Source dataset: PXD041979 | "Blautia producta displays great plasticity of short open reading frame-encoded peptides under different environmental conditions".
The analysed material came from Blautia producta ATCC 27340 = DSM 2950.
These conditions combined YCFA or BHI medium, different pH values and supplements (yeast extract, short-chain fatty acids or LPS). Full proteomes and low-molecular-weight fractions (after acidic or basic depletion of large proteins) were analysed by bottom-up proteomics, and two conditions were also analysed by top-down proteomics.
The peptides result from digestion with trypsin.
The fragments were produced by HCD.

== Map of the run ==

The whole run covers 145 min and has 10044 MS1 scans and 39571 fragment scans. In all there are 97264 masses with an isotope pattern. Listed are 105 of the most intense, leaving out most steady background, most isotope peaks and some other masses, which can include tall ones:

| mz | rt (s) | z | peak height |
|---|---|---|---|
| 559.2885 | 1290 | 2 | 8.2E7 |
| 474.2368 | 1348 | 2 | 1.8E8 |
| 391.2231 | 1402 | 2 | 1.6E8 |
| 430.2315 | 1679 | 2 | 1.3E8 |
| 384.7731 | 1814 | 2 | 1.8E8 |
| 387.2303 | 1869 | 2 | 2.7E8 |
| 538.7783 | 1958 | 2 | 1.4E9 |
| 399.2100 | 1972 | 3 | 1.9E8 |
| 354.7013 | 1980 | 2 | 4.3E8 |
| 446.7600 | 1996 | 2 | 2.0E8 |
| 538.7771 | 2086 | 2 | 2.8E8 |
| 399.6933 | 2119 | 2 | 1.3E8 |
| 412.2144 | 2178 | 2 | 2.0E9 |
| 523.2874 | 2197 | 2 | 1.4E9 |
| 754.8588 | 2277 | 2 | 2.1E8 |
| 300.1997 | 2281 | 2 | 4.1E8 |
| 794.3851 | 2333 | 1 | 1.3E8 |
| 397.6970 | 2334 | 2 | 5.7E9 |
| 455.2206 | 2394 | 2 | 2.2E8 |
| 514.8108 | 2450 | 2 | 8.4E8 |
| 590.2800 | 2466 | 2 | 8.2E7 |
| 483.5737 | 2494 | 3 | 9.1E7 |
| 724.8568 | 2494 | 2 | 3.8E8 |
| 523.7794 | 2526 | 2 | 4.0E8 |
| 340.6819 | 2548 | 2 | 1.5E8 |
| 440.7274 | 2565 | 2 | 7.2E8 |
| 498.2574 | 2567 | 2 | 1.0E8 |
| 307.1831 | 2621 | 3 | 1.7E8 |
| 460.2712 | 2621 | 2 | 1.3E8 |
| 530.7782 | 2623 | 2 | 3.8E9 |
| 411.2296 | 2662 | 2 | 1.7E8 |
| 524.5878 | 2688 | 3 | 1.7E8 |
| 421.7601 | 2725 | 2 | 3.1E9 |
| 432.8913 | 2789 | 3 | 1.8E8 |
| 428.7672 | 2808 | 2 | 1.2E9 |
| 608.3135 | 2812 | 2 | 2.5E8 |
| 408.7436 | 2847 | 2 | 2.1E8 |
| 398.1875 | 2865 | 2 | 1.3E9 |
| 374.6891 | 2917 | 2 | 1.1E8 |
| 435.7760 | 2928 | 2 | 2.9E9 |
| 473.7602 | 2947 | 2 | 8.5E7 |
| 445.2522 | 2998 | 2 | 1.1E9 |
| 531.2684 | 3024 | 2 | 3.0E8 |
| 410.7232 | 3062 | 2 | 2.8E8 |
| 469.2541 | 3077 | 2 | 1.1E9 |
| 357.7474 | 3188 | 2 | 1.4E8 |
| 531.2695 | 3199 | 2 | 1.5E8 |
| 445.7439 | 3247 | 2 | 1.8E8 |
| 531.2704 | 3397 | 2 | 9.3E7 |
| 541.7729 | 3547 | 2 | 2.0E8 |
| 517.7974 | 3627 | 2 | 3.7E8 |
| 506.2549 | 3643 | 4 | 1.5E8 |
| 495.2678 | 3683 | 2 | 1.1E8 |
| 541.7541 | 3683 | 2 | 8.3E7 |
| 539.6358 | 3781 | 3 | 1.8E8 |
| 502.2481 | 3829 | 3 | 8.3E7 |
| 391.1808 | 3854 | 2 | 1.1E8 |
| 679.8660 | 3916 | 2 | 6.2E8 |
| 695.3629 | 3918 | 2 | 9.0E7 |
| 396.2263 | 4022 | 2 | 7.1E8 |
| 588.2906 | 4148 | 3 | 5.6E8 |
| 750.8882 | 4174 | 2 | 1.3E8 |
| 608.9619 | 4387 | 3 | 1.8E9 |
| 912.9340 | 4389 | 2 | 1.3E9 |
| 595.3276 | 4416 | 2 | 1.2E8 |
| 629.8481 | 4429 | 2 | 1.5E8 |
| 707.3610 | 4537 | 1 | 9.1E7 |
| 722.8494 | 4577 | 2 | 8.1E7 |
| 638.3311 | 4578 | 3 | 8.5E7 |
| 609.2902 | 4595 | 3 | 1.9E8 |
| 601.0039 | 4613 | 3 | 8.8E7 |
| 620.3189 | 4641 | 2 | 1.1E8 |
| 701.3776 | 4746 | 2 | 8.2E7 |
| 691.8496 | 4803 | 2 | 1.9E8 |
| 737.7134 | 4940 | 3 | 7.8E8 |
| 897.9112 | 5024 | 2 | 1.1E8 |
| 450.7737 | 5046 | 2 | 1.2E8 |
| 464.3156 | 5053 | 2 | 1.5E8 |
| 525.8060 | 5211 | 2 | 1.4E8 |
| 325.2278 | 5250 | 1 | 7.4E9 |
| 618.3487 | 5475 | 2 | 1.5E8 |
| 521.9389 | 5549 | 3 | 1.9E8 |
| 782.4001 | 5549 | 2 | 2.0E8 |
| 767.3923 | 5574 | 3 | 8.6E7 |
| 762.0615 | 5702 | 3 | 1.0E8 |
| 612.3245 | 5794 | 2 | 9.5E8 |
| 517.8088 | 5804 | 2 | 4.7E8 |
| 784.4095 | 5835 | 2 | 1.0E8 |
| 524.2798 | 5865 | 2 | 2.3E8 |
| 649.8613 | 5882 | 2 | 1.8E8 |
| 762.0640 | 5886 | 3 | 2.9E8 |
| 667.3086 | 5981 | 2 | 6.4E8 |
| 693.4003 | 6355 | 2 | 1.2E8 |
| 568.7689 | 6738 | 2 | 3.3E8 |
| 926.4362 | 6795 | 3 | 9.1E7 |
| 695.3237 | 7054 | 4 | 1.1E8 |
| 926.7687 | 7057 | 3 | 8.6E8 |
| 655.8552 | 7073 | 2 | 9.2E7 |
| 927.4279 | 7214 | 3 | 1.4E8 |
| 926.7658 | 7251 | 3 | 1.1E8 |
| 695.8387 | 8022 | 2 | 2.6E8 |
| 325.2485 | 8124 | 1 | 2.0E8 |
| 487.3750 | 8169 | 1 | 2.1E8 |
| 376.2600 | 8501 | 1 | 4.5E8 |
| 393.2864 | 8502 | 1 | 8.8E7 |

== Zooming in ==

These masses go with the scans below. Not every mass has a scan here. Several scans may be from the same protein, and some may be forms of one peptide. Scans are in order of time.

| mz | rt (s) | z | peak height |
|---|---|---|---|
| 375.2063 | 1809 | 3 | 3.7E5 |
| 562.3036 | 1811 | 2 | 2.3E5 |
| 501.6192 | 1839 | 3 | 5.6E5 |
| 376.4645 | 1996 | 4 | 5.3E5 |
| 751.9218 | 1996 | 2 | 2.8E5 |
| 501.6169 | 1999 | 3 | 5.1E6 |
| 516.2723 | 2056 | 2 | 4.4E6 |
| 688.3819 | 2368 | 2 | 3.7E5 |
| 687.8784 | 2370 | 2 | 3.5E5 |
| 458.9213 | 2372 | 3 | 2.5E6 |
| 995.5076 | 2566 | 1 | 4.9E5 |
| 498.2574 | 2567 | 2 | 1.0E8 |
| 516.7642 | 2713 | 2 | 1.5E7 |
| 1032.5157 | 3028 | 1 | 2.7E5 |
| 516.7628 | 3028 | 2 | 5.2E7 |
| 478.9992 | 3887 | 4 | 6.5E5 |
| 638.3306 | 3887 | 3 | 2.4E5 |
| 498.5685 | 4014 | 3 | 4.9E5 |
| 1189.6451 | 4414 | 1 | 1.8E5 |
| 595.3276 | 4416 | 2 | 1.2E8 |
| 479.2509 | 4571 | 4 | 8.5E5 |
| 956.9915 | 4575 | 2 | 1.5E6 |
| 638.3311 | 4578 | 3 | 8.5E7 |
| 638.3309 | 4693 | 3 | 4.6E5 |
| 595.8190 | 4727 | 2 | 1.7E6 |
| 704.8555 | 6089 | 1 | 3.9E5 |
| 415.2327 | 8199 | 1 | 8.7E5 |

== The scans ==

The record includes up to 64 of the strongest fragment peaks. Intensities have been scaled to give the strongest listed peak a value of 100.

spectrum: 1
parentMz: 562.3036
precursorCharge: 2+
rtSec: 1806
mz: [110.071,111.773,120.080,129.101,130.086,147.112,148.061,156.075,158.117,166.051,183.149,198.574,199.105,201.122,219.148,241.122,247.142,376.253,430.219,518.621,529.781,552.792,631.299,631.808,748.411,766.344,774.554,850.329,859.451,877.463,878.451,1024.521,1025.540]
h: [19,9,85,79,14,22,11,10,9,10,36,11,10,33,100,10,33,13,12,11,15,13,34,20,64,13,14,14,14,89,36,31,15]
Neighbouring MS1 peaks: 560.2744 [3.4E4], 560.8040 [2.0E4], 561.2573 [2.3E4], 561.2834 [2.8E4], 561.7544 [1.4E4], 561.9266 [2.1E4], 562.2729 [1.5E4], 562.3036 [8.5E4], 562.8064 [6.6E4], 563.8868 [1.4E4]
Peptide call: VFEGSIDTKK [95%]
From: Head decoration protein (GXM18_17885, A0ABX6JAP1)
Ion assignments:
- 120.080: imm(F)
- 129.101: y1-18
- 130.086: y1-17
- 147.112: y1
- 201.122: int(SI)
- 219.148: a2
- 247.142: b2
- 376.253: y3
- 430.219: y8-18^2
- 748.411: y7
- 859.451: y8-18
- 877.463: y8
- 1024.521: y9

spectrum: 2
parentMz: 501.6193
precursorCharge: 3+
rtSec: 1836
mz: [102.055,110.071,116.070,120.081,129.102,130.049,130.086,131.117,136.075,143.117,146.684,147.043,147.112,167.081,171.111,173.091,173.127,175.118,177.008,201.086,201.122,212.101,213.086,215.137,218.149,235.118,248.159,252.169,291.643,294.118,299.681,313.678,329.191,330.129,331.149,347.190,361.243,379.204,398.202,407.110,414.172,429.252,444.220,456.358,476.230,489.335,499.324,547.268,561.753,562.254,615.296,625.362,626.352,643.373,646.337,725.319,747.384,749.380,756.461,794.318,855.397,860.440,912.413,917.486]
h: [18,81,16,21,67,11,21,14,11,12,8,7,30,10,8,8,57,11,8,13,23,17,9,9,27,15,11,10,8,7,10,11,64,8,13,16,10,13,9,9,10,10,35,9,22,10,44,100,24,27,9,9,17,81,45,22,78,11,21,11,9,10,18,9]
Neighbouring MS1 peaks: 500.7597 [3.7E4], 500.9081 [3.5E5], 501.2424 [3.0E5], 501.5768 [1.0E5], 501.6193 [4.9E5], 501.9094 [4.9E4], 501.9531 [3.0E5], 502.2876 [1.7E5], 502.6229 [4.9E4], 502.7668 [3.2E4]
Peptide call: KLTKN(+0.98)GITVAEEAK [70%]; anything else [30%]
From: Head decoration protein (GXM18_17885, A0ABX6JAP1), if the peptide is right
Ion assignments:
- 102.055: imm(E)
- 129.102: y1-18
- 130.086: y1-17
- 147.112: y1
- 201.122: y2-17
- 218.149: y2
- 313.678: b6-17^2
- 330.129: int(AEE)
- 347.190: y3
- 429.252: b8^2
- 476.230: y4
- 547.268: y5
- 625.362: b6-18
- 626.352: b6-17
- 643.373: b6
- 646.337: y6
- 747.384: y7
- 756.461: b7
- 917.486: y9

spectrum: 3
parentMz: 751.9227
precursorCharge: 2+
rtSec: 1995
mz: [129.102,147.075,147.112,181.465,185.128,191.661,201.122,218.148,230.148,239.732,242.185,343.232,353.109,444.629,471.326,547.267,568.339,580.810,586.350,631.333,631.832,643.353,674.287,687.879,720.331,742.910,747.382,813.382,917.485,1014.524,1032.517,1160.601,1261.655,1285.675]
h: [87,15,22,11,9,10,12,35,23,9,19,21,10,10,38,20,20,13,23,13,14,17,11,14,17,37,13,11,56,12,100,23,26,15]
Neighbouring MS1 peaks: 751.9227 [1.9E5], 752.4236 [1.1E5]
Peptide call: KLTKN(+0.98)GITVAEEAK [99%]
From: Head decoration protein (GXM18_17885, A0ABX6JAP1)
Ion assignments:
- 129.102: y1-18
- 147.112: y1
- 201.122: y2-17
- 218.148: y2
- 230.148: int(TK)
- 242.185: b2
- 343.232: b3
- 471.326: b4
- 547.267: y5
- 568.339: b5-18
- 580.810: y11^2
- 586.350: b5
- 631.333: y12^2
- 631.832: y12^2+i
- 643.353: b12^2
- 687.879: y13^2
- 742.910: prec-18^2
- 747.382: y7
- 917.485: y9
- 1032.517: y10
- 1160.601: y11
- 1261.655: y12
- 1285.675: b12

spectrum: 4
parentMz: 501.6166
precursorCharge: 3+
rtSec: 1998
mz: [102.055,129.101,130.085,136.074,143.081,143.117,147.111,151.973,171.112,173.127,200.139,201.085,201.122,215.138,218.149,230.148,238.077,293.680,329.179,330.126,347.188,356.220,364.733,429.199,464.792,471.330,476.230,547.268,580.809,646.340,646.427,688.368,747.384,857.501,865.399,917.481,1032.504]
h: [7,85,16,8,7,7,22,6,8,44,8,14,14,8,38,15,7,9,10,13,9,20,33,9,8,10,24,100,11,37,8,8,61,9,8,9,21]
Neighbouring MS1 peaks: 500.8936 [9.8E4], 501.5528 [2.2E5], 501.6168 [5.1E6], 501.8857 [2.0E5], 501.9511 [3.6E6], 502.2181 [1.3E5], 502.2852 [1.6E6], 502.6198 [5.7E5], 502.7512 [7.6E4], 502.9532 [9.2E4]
Same neutral mass as scan 3, in a different charge state and at about the same time. The peaks in common include that scan's b4, y1, y2, y5, y7, y9, y10 and y11^2.
Peptide call: KLTKN(+0.98)GITVAEEAK [98%]
From: Head decoration protein (GXM18_17885, A0ABX6JAP1)
Ion assignments:
- 102.055: imm(E)
- 129.101: y1-18
- 130.085: y1-17
- 143.117: int(GI-28)
- 147.111: y1
- 171.112: int(GI)
- 200.139: y2-18
- 201.085: int(AE)
- 201.122: y2-17
- 215.138: int(LT)
- 218.149: y2
- 230.148: int(TK)
- 293.680: b5^2
- 329.179: y3-18
- 330.126: int(AEE)
- 347.188: y3
- 471.330: b4
- 476.230: y4
- 547.268: y5
- 580.809: y11^2
- 646.340: y6
- 747.384: y7
- 857.501: b8
- 917.481: y9
- 1032.504: y10

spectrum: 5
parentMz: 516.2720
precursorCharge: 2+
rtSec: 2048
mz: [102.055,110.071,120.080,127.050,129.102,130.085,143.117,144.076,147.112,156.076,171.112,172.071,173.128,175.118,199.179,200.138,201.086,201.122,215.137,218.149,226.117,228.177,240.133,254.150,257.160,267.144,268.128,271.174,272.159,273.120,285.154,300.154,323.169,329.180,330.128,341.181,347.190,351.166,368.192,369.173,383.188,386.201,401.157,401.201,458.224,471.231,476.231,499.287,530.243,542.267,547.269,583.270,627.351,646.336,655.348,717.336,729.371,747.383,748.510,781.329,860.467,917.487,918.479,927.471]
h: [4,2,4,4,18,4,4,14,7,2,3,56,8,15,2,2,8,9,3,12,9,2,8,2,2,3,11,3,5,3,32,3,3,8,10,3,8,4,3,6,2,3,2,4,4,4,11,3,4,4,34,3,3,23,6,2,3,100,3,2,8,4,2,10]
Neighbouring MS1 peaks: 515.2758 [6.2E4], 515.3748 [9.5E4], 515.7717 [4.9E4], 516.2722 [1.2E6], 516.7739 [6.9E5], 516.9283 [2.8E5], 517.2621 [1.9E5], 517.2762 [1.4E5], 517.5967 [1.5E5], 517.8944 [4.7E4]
Compared with scan 4, this peptide measures about 471.30 Da lighter. Shared peaks include scan 4's y1, y2, y3, y4, y5, y6, y7 and y9. Moved by the same mass: scan 4's b8 to 386.201 (b4 here).
Peptide call: NGITVAEEAK [99%]
From: Head decoration protein (GXM18_17885, A0ABX6JAP1)
Ion assignments:
- 102.055: imm(E)
- 129.102: y1-18
- 130.085: y1-17
- 143.117: int(GI-28)
- 144.076: a2
- 147.112: y1
- 171.112: int(GI)
- 172.071: b2
- 200.138: y2-18
- 201.086: int(AE)
- 201.122: y2-17
- 215.137: int(IT)
- 218.149: y2
- 254.150: int(GIT-18)
- 257.160: a3
- 267.144: b3-18
- 268.128: b3-17
- 272.159: int(GIT)
- 285.154: b3
- 300.154: int(VAE)
- 329.180: y3-18
- 330.128: int(AEE)
- 347.190: y3
- 368.192: b4-18
- 369.173: b4-17
- 386.201: b4
- 401.201: int(TVAE)
- 458.224: y4-18
- 476.231: y4
- 530.243: y5-17
- 547.269: y5
- 646.336: y6
- 729.371: y7-18
- 747.383: y7
- 860.467: y8
- 917.487: y9

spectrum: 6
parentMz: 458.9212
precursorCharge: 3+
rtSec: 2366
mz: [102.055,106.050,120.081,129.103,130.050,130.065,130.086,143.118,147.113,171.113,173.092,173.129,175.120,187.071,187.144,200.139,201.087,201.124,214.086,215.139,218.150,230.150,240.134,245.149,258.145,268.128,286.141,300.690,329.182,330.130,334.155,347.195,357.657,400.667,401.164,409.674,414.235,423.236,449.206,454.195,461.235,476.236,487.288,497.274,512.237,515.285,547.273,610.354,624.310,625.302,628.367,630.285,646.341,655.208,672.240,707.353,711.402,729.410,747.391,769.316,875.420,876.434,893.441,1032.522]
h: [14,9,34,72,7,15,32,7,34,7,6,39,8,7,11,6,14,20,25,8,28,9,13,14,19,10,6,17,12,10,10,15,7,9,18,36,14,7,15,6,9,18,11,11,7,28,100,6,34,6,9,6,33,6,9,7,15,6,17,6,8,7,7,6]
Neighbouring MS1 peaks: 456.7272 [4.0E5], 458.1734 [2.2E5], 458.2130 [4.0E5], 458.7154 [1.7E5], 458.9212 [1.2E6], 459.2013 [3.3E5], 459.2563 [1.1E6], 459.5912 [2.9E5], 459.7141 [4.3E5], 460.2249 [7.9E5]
Against scan 4, the neutral mass is about 128.09 Da lighter. The peaks in common include that scan's y1, y2, y3, y4, y5, y6, y7 and y10. Shifted by that mass: scan 4's b8 to 729.410 (b7 here).
Peptide call: LTKN(+0.98)GITVAEEAK [98%]
From: Head decoration protein (GXM18_17885, A0ABX6JAP1)
Ion assignments:
- 102.055: imm(E)
- 129.103: y1-18
- 130.086: y1-17
- 143.118: int(GI-28)
- 147.113: y1
- 171.113: int(GI)
- 173.092: int(AE-28)
- 187.144: a2
- 200.139: y2-18
- 201.087: int(AE)
- 201.124: y2-17
- 215.139: b2
- 218.150: y2
- 230.150: int(TK)
- 258.145: b5^2
- 286.141: int(N(+0.98)GI)
- 329.182: y3-18
- 330.130: int(AEE)
- 347.195: y3
- 401.164: int(AEEA)
- 414.235: int(KN(+0.98)GI)
- 476.236: y4
- 487.288: a5
- 497.274: b5-18
- 515.285: b5
- 547.273: y5
- 610.354: b6-18
- 628.367: b6
- 646.341: y6
- 711.402: b7-18
- 729.410: b7
- 747.391: y7
- 1032.522: y10

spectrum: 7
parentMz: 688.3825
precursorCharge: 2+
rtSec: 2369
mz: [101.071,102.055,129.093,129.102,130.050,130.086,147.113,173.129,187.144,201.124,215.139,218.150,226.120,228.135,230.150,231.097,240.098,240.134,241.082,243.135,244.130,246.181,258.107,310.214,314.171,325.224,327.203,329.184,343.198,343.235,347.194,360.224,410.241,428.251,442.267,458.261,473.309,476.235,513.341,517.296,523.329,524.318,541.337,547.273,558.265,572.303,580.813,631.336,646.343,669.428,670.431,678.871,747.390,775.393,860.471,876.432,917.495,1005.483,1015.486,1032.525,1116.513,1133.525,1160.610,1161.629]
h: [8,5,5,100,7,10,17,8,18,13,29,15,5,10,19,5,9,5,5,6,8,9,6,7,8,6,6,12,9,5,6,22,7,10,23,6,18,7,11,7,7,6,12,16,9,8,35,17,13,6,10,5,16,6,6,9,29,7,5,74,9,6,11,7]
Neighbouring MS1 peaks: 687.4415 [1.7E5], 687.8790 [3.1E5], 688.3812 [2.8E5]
Peptide call: LTKN(+0.98)GITVAEEAK at M+1 [90%]
From: Head decoration protein (GXM18_17885, A0ABX6JAP1)
Ion assignments:
- 102.055: imm(E)
- 129.102: y1-18
- 130.086: y1-17
- 147.113: y1
- 187.144: a2
- 201.124: y2-17
- 215.139: b2
- 218.150: y2
- 230.150: int(TK)
- 244.130: int(KN(+0.98))
- 325.224: b3-18
- 329.184: y3-18
- 343.235: b3
- 347.194: y3
- 458.261: b4
- 476.235: y4
- 547.273: y5
- 572.303: y11-17^2
- 580.813: y11^2
- 631.336: y12^2
- 646.343: y6
- 678.871: prec-18^2
- 747.390: y7
- 860.471: y8
- 917.495: y9
- 1015.486: y10-17
- 1032.525: y10
- 1160.610: y11

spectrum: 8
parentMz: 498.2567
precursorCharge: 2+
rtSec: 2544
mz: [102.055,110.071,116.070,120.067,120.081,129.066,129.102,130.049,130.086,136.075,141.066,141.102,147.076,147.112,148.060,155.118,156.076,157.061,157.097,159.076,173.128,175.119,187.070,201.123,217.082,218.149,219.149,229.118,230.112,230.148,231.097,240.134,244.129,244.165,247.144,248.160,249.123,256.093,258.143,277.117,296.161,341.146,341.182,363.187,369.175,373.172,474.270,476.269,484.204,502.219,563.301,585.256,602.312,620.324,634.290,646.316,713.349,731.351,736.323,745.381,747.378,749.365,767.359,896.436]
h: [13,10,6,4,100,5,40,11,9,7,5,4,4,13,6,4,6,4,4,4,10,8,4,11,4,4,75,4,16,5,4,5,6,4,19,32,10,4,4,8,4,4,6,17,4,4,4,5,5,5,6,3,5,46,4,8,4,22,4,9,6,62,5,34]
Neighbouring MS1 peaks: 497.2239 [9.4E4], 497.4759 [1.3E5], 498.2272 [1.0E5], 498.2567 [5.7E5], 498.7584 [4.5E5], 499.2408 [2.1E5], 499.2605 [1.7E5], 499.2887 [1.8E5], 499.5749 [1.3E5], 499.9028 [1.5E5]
Compared with scan 1, this peptide measures about 128.09 Da lighter. Shared peaks include that scan's b2 and y1. Shifted by that mass: scan 1's y3 to 248.160 (y2 here), y7 to 620.324 (y6 here), y8 to 749.365 (y7 here), y9 to 896.436 (y8 here).
Peptide call: VFEGSIDTK [99%]
From: Head decoration protein (GXM18_17885, A0ABX6JAP1)
Ion assignments:
- 102.055: imm(E)
- 120.081: imm(F)
- 129.102: y1-18
- 130.086: y1-17
- 147.112: y1
- 159.076: int(EG-28)
- 173.128: int(SI-28)
- 187.070: int(EG)
- 201.123: int(SI)
- 217.082: int(DT)
- 219.149: a2
- 229.118: int(ID)
- 230.148: y2-18
- 240.134: int(GSI-18)
- 247.144: b2
- 248.160: y2
- 249.123: int(FE-28)
- 258.143: int(GSI)
- 277.117: int(FE)
- 363.187: y3
- 373.172: int(GSID)
- 476.269: y4
- 563.301: y5
- 602.312: y6-18
- 620.324: y6
- 731.351: y7-18
- 749.365: y7
- 896.436: y8

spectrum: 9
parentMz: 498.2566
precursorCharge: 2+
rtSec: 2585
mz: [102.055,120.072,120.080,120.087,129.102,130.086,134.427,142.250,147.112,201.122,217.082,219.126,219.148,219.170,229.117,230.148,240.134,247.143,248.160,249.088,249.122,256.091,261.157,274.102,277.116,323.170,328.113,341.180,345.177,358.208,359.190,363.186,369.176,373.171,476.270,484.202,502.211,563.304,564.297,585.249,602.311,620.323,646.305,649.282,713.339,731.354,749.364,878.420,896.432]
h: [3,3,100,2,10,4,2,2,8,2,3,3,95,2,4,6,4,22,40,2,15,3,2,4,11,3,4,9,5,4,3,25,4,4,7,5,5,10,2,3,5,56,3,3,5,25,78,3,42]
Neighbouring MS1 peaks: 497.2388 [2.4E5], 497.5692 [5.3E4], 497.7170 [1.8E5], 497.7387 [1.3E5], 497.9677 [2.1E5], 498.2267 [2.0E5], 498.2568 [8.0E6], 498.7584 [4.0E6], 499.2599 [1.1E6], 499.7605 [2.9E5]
The same precursor as scan 8. The peaks in common include that scan's y1, y2, y3, y4, y5, y6, y7 and y8.
Peptide call: VFEGSIDTK [99%]
From: Head decoration protein (GXM18_17885, A0ABX6JAP1)
Ion assignments:
- 102.055: imm(E)
- 120.080: imm(F)
- 129.102: y1-18
- 130.086: y1-17
- 147.112: y1
- 201.122: int(SI)
- 217.082: int(DT)
- 219.148: a2
- 229.117: int(ID)
- 230.148: y2-18
- 247.143: b2
- 248.160: y2
- 249.122: int(FE-28)
- 256.091: int(EGS-18)
- 274.102: int(EGS)
- 277.116: int(FE)
- 345.177: y3-18
- 363.186: y3
- 373.171: int(GSID)
- 476.270: y4
- 563.304: y5
- 602.311: y6-18
- 620.323: y6
- 731.354: y7-18
- 749.364: y7
- 878.420: y8-18
- 896.432: y8

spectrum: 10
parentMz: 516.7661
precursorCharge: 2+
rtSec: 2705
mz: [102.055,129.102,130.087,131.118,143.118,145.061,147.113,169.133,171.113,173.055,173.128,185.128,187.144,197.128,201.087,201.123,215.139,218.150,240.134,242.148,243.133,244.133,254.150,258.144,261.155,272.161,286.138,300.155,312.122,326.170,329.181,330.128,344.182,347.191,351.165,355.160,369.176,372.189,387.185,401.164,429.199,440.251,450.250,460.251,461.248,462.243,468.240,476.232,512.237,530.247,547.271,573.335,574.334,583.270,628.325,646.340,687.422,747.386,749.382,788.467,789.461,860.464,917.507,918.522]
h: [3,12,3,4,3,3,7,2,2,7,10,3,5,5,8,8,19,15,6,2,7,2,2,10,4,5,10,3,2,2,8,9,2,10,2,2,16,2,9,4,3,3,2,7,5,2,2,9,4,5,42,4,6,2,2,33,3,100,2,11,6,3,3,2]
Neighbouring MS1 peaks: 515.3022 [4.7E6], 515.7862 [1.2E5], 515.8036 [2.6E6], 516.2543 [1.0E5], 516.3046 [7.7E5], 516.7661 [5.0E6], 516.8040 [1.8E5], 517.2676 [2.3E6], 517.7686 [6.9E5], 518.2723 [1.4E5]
Against scan 5, the neutral mass is about 0.99 Da heavier. The peaks in common include scan 5's y1, y2, y3, y4, y5, y6, y7 and y8. Shifted by that mass: scan 5's b2 to 173.055, b3 to 286.138, b4 to 387.185.
Peptide call: N(+0.98)GITVAEEAK [99%]
From: Head decoration protein (GXM18_17885, A0ABX6JAP1)
Ion assignments:
- 102.055: imm(E)
- 129.102: y1-18
- 130.087: y1-17
- 143.118: int(GI-28)
- 145.061: a2
- 147.113: y1
- 171.113: int(GI)
- 173.055: b2
- 187.144: int(IT-28)
- 197.128: int(IT-18)
- 201.087: int(AE)
- 201.123: y2-17
- 215.139: int(IT)
- 218.150: y2
- 254.150: int(GIT-18)
- 258.144: a3
- 272.161: int(GIT)
- 286.138: b3
- 300.155: int(VAE)
- 329.181: y3-18
- 330.128: int(AEE)
- 347.191: y3
- 369.176: b4-18
- 387.185: b4
- 401.164: int(AEEA)
- 429.199: int(VAEE)
- 468.240: b5-18
- 476.232: y4
- 530.247: y5-17
- 547.271: y5
- 628.325: y6-18
- 646.340: y6
- 747.386: y7
- 860.464: y8

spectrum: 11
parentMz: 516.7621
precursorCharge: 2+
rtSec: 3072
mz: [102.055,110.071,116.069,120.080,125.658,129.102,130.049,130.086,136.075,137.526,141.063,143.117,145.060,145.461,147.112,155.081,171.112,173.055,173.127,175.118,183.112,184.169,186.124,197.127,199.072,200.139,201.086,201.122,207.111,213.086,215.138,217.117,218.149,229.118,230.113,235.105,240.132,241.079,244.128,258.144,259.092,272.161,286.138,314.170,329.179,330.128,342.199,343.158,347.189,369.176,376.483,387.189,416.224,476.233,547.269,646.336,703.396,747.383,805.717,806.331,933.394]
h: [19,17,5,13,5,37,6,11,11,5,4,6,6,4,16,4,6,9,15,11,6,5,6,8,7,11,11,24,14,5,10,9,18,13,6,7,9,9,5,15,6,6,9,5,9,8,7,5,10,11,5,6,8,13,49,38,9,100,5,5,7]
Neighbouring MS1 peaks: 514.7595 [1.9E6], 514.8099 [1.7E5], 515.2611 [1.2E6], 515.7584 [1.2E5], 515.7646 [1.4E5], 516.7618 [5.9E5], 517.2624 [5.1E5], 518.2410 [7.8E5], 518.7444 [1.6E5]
Same precursor as scan 10, but 6 min later. The peaks in common include that scan's b4, y1, y2, y3, y4, y5, y6 and y7.
Peptide call: N(+0.98)GITVAEEAK [98%]
From: Head decoration protein (GXM18_17885, A0ABX6JAP1)
Ion assignments:
- 102.055: imm(E)
- 129.102: y1-18
- 130.086: y1-17
- 143.117: int(GI-28)
- 145.060: a2
- 147.112: y1
- 171.112: int(GI)
- 173.055: b2
- 197.127: int(IT-18)
- 200.139: y2-18
- 201.086: int(AE)
- 201.122: y2-17
- 215.138: int(IT)
- 218.149: y2
- 241.079: int(EE-18)
- 258.144: a3
- 259.092: int(EE)
- 272.161: int(GIT)
- 286.138: b3
- 329.179: y3-18
- 330.128: int(AEE)
- 347.189: y3
- 369.176: b4-18
- 387.189: b4
- 476.233: y4
- 547.269: y5
- 646.336: y6
- 747.383: y7

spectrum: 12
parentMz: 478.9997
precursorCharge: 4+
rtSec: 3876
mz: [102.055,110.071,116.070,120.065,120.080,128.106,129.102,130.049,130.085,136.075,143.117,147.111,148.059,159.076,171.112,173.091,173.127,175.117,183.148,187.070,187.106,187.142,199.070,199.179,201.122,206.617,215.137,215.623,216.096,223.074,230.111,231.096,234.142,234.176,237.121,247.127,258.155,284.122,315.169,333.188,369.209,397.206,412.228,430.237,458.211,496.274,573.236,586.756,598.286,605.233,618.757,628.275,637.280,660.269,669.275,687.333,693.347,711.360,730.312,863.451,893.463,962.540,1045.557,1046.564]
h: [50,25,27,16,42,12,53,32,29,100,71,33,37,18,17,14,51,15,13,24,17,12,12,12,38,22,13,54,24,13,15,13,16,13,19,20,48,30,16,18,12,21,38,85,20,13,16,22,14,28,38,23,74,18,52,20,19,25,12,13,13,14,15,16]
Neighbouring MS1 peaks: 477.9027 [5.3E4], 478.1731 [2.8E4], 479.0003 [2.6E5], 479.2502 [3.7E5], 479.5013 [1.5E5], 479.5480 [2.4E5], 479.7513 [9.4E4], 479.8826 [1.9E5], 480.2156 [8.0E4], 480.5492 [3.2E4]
Peptide call: GILLHDVDVTYGEAPGTR [90%]
From: Head decoration protein (GXM18_17885, A0ABX6JAP1)
Ion assignments:
- 102.055: imm(E)
- 110.071: imm(H)
- 136.075: imm(Y)
- 143.117: a2
- 171.112: b2
- 175.117: y1
- 206.617: y4-18^2
- 215.623: y4^2
- 258.155: y2-18
- 315.169: y3-18
- 333.188: y3
- 412.228: y4-18
- 430.237: y4
- 687.333: y7
- 863.451: b8
- 962.540: b9
- 1045.557: b10-18
- 1046.564: b10-18+i

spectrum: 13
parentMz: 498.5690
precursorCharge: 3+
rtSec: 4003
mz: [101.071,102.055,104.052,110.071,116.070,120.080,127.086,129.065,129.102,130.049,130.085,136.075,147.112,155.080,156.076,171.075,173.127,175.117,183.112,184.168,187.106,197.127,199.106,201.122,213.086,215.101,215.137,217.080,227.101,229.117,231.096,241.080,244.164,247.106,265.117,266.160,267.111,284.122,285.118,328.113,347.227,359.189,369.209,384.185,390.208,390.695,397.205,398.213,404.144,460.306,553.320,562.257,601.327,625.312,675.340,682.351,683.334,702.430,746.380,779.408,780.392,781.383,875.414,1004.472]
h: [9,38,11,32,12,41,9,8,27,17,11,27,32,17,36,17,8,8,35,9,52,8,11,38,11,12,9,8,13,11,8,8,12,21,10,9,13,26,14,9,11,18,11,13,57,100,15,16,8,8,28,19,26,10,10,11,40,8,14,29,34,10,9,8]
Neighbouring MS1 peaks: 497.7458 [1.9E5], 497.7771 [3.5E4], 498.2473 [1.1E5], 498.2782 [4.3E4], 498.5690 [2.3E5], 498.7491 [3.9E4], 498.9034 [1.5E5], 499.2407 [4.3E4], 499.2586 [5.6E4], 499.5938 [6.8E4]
Peptide call: EVNFEEAIDYHK [99%]
From: Glutamate mutase epsilon subunit (glmE, A0ABX6J568)
Ion assignments:
- 102.055: a1
- 110.071: imm(H)
- 120.080: imm(F)
- 129.102: y1-18
- 130.085: y1-17
- 136.075: imm(Y)
- 147.112: y1
- 201.122: a2
- 229.117: b2
- 266.160: y2-18
- 562.257: y4
- 675.340: y5
- 746.380: y6
- 875.414: y7
- 1004.472: y8

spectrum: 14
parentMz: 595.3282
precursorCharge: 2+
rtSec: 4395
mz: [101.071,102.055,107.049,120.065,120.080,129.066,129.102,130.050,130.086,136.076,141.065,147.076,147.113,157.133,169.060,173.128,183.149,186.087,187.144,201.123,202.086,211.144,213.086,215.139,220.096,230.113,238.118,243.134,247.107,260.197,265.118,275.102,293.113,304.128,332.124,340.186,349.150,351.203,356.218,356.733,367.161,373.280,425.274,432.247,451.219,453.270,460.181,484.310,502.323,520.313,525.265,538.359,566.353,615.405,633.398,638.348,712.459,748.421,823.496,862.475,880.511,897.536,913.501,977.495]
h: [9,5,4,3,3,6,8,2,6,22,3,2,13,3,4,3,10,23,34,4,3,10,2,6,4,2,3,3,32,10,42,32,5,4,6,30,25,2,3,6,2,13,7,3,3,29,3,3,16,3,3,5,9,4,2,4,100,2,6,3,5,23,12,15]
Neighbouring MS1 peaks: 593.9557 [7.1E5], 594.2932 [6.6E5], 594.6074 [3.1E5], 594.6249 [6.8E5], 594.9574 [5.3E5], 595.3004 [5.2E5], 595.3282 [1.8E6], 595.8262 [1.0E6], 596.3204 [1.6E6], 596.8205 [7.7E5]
Peptide call: EYGQPIEILK [99%]
From: Head decoration protein (GXM18_17885, A0ABX6JAP1)
Ion assignments:
- 101.071: imm(Q)
- 102.055: a1
- 129.102: y1-18
- 130.086: y1-17
- 136.076: imm(Y)
- 147.113: y1
- 183.149: int(PI-28)
- 186.087: int(GQ)
- 211.144: int(PI)
- 215.139: int(IE-28)
- 243.134: int(IE)
- 260.197: y2
- 265.118: a2
- 275.102: b2-18
- 293.113: b2
- 332.124: b3-18
- 340.186: int(PIE)
- 349.150: int(YGQ)
- 356.218: int(IEI)
- 356.733: y6^2
- 373.280: y3
- 453.270: int(PIEI)
- 460.181: b4-18
- 484.310: y4-18
- 502.323: y4
- 566.353: int(PIEIL)
- 615.405: y5
- 712.459: y6
- 823.496: y7-17
- 880.511: y8-17
- 897.536: y8

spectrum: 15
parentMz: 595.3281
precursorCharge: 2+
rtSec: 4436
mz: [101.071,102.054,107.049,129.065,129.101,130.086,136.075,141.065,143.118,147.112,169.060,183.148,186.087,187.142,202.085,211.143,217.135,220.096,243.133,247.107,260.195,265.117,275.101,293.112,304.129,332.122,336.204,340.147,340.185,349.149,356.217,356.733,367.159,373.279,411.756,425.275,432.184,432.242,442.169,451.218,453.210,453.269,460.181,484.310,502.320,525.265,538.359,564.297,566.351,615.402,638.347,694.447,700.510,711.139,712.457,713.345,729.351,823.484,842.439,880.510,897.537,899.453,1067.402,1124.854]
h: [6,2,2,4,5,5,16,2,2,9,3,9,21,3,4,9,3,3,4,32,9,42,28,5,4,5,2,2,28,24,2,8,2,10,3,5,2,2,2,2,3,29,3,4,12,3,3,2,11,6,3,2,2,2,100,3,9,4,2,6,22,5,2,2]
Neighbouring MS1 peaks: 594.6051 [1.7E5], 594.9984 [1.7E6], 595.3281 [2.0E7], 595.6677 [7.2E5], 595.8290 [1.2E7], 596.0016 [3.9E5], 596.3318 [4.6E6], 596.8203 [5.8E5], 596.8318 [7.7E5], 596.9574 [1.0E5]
The same precursor as scan 14. The peaks in common include scan 14's y1, y2, y3, y4, y5, y6, y6^2 and y8.
Peptide call: EYGQPIEILK [99%]
From: Head decoration protein (GXM18_17885, A0ABX6JAP1)
Ion assignments:
- 101.071: imm(Q)
- 102.054: a1
- 129.101: y1-18
- 130.086: y1-17
- 136.075: imm(Y)
- 147.112: y1
- 183.148: int(PI-28)
- 186.087: int(GQ)
- 211.143: int(PI)
- 243.133: int(IE)
- 260.195: y2
- 265.117: a2
- 275.101: b2-18
- 293.112: b2
- 332.122: b3-18
- 340.185: int(PIE)
- 349.149: int(YGQ)
- 356.217: int(IEI)
- 356.733: y6^2
- 373.279: y3
- 411.756: y7-18^2
- 453.269: int(PIEI)
- 460.181: b4-18
- 484.310: y4-18
- 502.320: y4
- 566.351: int(PIEIL)
- 615.402: y5
- 694.447: y6-18
- 712.457: y6
- 823.484: y7-17
- 880.510: y8-17
- 897.537: y8

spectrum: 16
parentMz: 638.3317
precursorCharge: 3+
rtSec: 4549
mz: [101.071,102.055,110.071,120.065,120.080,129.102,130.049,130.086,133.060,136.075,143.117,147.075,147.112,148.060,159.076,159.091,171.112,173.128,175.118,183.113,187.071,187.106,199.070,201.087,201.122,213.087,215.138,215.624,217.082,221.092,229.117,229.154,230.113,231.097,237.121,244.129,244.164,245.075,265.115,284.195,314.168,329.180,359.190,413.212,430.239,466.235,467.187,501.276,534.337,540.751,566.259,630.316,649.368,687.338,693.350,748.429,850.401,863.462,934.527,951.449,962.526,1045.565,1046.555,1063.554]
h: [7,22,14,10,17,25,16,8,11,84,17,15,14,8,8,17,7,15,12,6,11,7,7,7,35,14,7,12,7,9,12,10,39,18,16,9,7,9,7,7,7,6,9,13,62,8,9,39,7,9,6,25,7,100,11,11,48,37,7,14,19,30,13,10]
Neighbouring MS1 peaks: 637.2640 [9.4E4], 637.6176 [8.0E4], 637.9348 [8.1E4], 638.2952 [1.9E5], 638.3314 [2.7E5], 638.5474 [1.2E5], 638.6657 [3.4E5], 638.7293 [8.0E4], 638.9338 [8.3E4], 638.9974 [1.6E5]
Same neutral mass as scan 12, at another charge, but 11 min later. Recurring here: that scan's b2, b8, b9, y1, y4, y4^2 and y7.
Peptide call: GILLHDVDVTYGEAPGTR [99%]
From: Head decoration protein (GXM18_17885, A0ABX6JAP1)
Ion assignments:
- 102.055: imm(E)
- 110.071: imm(H)
- 136.075: imm(Y)
- 143.117: a2
- 159.076: int(GT)
- 171.112: b2
- 173.128: int(VT-28)
- 175.118: y1
- 183.113: int(VT-18)
- 187.071: int(GE)
- 201.087: int(EA)
- 201.122: int(VT)
- 215.624: y4^2
- 221.092: int(YG)
- 237.121: int(TY-28)
- 265.115: int(TY)
- 284.195: b3
- 314.168: int(VDV)
- 413.212: y4-17
- 430.239: y4
- 467.187: int(HDVD)
- 501.276: y5
- 534.337: b5
- 630.316: y6
- 649.368: b6
- 687.338: y7
- 748.429: b7
- 850.401: y8
- 863.462: b8
- 934.527: a9
- 951.449: y9
- 962.526: b9
- 1045.565: b10-18

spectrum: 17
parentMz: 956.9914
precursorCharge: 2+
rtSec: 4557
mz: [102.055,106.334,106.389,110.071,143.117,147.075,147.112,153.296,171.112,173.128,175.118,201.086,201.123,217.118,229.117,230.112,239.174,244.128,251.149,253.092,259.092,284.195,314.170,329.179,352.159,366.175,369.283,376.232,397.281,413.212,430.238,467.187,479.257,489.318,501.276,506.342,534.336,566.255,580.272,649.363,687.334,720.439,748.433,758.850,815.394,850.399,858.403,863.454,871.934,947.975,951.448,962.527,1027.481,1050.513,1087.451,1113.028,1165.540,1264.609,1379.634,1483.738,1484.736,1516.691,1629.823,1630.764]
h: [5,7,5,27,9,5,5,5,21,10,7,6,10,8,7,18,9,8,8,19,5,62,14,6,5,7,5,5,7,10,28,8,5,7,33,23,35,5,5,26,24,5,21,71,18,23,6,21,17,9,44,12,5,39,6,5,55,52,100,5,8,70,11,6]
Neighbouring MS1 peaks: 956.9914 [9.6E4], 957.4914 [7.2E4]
The same neutral mass as scan 12, in a different charge state, but 11 min later. Recurring here: that scan's b2, b8, b9, y1, y4 and y7.
Peptide call: GILLHDVDVTYGEAPGTR [99%]
From: Head decoration protein (GXM18_17885, A0ABX6JAP1)
Ion assignments:
- 102.055: imm(E)
- 110.071: imm(H)
- 143.117: a2
- 171.112: b2
- 173.128: int(VT-28)
- 175.118: y1
- 201.086: int(EA)
- 201.123: int(VT)
- 251.149: int(LH)
- 253.092: int(HD)
- 284.195: b3
- 314.170: int(VDV)
- 352.159: int(HDV)
- 366.175: int(LHD)
- 369.283: a4
- 397.281: b4
- 413.212: y4-17
- 430.238: y4
- 467.187: int(HDVD)
- 479.257: int(LLHD)
- 501.276: y5
- 506.342: a5
- 534.336: b5
- 649.363: b6
- 687.334: y7
- 720.439: a7
- 748.433: b7
- 758.850: y14^2
- 815.394: y15^2
- 850.399: y8
- 863.454: b8
- 871.934: y16^2
- 947.975: prec-18^2
- 951.448: y9
- 962.527: b9
- 1050.513: y10
- 1165.540: y11
- 1264.609: y12
- 1379.634: y13
- 1483.738: b14
- 1484.736: b14+i
- 1516.691: y14

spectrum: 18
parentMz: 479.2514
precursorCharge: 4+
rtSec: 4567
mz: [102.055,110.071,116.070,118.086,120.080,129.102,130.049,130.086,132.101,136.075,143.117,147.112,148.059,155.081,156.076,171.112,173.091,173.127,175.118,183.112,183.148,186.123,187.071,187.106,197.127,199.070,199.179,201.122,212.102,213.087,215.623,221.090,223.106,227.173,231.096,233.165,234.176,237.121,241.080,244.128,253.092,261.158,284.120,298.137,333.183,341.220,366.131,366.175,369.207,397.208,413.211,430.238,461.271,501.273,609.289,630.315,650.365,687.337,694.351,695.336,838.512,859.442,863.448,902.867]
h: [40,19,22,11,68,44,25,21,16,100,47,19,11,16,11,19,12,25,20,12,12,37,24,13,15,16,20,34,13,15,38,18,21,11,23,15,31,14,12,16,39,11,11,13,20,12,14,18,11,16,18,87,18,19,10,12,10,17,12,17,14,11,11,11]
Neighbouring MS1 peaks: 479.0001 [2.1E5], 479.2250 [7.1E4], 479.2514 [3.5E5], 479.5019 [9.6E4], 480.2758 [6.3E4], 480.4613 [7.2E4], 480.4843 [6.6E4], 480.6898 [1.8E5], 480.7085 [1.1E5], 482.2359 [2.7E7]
Peptide call: GILLHDVDVTYGEAPGTR at M+1 [90%]
From: Head decoration protein (GXM18_17885, A0ABX6JAP1)
Ion assignments:
- 102.055: imm(E)
- 110.071: imm(H)
- 136.075: imm(Y)
- 143.117: a2
- 171.112: b2
- 175.118: y1
- 215.623: y4^2
- 298.137: int(EAP)
- 333.183: y3
- 366.175: int(LHD)
- 413.211: y4-17
- 430.238: y4
- 501.273: y5
- 630.315: y6
- 687.337: y7
- 863.448: b8

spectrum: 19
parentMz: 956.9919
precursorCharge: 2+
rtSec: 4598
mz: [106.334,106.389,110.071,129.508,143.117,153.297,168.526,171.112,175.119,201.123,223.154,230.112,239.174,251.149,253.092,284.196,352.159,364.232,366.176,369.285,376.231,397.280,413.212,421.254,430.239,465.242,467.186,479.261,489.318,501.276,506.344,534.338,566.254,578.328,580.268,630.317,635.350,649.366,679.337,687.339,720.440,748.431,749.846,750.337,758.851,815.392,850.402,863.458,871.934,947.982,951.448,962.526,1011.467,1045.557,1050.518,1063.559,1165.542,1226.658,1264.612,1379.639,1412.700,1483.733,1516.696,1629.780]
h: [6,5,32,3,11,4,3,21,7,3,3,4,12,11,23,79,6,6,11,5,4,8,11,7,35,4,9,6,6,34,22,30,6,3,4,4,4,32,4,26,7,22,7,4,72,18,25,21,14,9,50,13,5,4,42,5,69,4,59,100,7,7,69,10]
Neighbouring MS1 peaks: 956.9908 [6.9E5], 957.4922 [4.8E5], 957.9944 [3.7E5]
Same neutral mass as scan 12, at another charge, but 12 min later. Recurring here: that scan's b2, b8, b9, y1, y4 and y7.
Peptide call: GILLHDVDVTYGEAPGTR [99%]
From: Head decoration protein (GXM18_17885, A0ABX6JAP1)
Ion assignments:
- 110.071: imm(H)
- 143.117: a2
- 171.112: b2
- 175.119: y1
- 201.123: int(VT)
- 223.154: int(LH-28)
- 251.149: int(LH)
- 253.092: int(HD)
- 284.196: b3
- 352.159: int(HDV)
- 364.232: int(LLH)
- 366.176: int(LHD)
- 369.285: a4
- 397.280: b4
- 413.212: y4-17
- 430.239: y4
- 465.242: int(LHDV)
- 467.186: int(HDVD)
- 479.261: int(LLHD)
- 501.276: y5
- 506.344: a5
- 534.338: b5
- 630.317: y6
- 649.366: b6
- 687.339: y7
- 720.440: a7
- 748.431: b7
- 749.846: y14-18^2
- 750.337: y14-17^2
- 758.851: y14^2
- 815.392: y15^2
- 850.402: y8
- 863.458: b8
- 871.934: y16^2
- 947.982: prec-18^2
- 951.448: y9
- 962.526: b9
- 1045.557: b10-18
- 1050.518: y10
- 1165.542: y11
- 1264.612: y12
- 1379.639: y13
- 1412.700: b13
- 1483.733: b14
- 1516.696: y14
- 1629.780: y15

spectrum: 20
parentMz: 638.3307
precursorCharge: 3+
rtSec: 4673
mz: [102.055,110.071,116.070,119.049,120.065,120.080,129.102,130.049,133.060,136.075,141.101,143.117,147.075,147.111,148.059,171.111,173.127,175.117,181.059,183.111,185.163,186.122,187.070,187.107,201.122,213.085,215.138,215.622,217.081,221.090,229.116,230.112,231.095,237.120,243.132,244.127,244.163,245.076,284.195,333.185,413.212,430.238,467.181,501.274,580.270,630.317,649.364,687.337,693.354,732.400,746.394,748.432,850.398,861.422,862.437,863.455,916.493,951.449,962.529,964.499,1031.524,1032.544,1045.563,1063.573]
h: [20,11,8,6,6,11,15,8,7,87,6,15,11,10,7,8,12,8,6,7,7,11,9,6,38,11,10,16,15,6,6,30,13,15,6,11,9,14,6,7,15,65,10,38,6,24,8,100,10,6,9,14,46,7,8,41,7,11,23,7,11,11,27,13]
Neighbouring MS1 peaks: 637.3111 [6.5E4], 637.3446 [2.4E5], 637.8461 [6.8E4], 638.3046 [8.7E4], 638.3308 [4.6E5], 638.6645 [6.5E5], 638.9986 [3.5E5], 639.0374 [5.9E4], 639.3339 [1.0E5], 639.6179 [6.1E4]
Same neutral mass as scan 12, in a different charge state, but 13 min later. Shared peaks include scan 12's b2, b8, b9, y1, y3, y4, y4^2 and y7.
Peptide call: GILLHDVDVTYGEAPGTR [99%]
From: Head decoration protein (GXM18_17885, A0ABX6JAP1)
Ion assignments:
- 102.055: imm(E)
- 110.071: imm(H)
- 136.075: imm(Y)
- 143.117: a2
- 171.111: b2
- 173.127: int(VT-28)
- 175.117: y1
- 183.111: int(VT-18)
- 187.070: int(GE)
- 201.122: int(VT)
- 215.622: y4^2
- 221.090: int(YG)
- 284.195: b3
- 333.185: y3
- 413.212: y4-17
- 430.238: y4
- 501.274: y5
- 630.317: y6
- 649.364: b6
- 687.337: y7
- 748.432: b7
- 850.398: y8
- 863.455: b8
- 951.449: y9
- 962.529: b9
- 1045.563: b10-18
- 1063.573: b10

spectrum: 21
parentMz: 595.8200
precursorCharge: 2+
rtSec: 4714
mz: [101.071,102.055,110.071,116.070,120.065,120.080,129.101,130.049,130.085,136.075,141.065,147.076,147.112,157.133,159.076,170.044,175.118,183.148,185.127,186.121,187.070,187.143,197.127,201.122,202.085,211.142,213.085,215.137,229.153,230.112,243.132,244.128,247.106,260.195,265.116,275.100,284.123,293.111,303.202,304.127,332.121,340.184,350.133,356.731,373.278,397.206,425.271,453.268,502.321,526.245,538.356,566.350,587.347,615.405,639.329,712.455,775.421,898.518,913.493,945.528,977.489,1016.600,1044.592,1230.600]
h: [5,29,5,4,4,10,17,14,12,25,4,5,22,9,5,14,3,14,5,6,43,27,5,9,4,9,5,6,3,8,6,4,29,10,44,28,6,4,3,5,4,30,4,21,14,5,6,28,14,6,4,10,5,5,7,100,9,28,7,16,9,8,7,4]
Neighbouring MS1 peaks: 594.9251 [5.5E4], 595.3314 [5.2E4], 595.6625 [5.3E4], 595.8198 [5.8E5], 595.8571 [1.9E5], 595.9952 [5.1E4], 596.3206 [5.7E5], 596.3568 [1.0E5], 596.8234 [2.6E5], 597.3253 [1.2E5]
Against scan 14, this peptide measures about 0.98 Da heavier. Recurring here: that scan's b2, y1, y2, y3, y4, y5, y6 and y6^2. Moved by the same mass: scan 14's y8 to 898.518.
Peptide call: EYGQ(+0.98)PIEILK [99%]
From: Head decoration protein (GXM18_17885, A0ABX6JAP1)
Ion assignments:
- 102.055: a1
- 129.101: y1-18
- 130.085: y1-17
- 136.075: imm(Y)
- 147.112: y1
- 159.076: int(GQ(+0.98)-28)
- 183.148: int(PI-28)
- 187.070: int(GQ(+0.98))
- 211.142: int(PI)
- 215.137: int(IE-28)
- 243.132: int(IE)
- 260.195: y2
- 265.116: a2
- 275.100: b2-18
- 284.123: int(GQ(+0.98)P)
- 293.111: b2
- 332.121: b3-18
- 340.184: int(Q(+0.98)PI)
- 350.133: b3
- 356.731: y6^2
- 373.278: y3
- 397.206: int(GQ(+0.98)PI)
- 453.268: int(PIEI)
- 502.321: y4
- 566.350: int(PIEIL)
- 615.405: y5
- 712.455: y6
- 898.518: y8

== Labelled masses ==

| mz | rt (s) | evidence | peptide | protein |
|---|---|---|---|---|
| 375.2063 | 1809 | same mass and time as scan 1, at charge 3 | VFEGSIDTKK | Head decoration protein (A0ABX6JAP1) |
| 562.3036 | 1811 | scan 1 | VFEGSIDTKK | Head decoration protein (A0ABX6JAP1) |
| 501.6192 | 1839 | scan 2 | KLTKN(+0.98)GITVAEEAK (uncertain) | Head decoration protein (A0ABX6JAP1), if the peptide is right |
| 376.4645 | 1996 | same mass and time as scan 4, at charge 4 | KLTKN(+0.98)GITVAEEAK | Head decoration protein (A0ABX6JAP1) |
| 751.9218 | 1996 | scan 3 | KLTKN(+0.98)GITVAEEAK | Head decoration protein (A0ABX6JAP1) |
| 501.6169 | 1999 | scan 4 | KLTKN(+0.98)GITVAEEAK | Head decoration protein (A0ABX6JAP1) |
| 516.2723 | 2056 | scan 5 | NGITVAEEAK | Head decoration protein (A0ABX6JAP1) |
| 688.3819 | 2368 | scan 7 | LTKN(+0.98)GITVAEEAK at M+1 | Head decoration protein (A0ABX6JAP1) |
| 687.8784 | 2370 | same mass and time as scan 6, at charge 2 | LTKN(+0.98)GITVAEEAK | Head decoration protein (A0ABX6JAP1) |
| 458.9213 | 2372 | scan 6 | LTKN(+0.98)GITVAEEAK | Head decoration protein (A0ABX6JAP1) |
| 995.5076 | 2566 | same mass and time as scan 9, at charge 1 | VFEGSIDTK | Head decoration protein (A0ABX6JAP1) |
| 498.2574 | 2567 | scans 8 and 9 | VFEGSIDTK | Head decoration protein (A0ABX6JAP1) |
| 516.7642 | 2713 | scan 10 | N(+0.98)GITVAEEAK | Head decoration protein (A0ABX6JAP1) |
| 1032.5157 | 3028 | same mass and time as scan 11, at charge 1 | N(+0.98)GITVAEEAK | Head decoration protein (A0ABX6JAP1) |
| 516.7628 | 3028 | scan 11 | N(+0.98)GITVAEEAK | Head decoration protein (A0ABX6JAP1) |
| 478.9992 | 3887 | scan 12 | GILLHDVDVTYGEAPGTR | Head decoration protein (A0ABX6JAP1) |
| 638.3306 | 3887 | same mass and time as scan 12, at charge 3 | GILLHDVDVTYGEAPGTR | Head decoration protein (A0ABX6JAP1) |
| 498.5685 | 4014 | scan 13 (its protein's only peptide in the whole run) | EVNFEEAIDYHK | glmE (rests on one peptide) |
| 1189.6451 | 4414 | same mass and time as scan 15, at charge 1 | EYGQPIEILK | Head decoration protein (A0ABX6JAP1) |
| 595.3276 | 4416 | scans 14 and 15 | EYGQPIEILK | Head decoration protein (A0ABX6JAP1) |
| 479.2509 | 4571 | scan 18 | GILLHDVDVTYGEAPGTR at M+1 | Head decoration protein (A0ABX6JAP1) |
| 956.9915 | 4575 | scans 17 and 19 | GILLHDVDVTYGEAPGTR | Head decoration protein (A0ABX6JAP1) |
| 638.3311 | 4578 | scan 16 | GILLHDVDVTYGEAPGTR | Head decoration protein (A0ABX6JAP1) |
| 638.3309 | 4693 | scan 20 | GILLHDVDVTYGEAPGTR | Head decoration protein (A0ABX6JAP1) |
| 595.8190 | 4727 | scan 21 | EYGQ(+0.98)PIEILK | Head decoration protein (A0ABX6JAP1) |
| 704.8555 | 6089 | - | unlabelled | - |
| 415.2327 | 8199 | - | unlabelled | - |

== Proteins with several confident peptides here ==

- Scans 1, 3, 4, 5, 6, 7, 8, 9, 10, 11, 12, 14, 15, 16, 17, 18, 19, 20 and 21: 7 peptides of Head decoration protein (GXM18_17885, A0ABX6JAP1). These scans cover residues 7-16 and 57-97 of its 106 residues. Scan 2 may belong here too.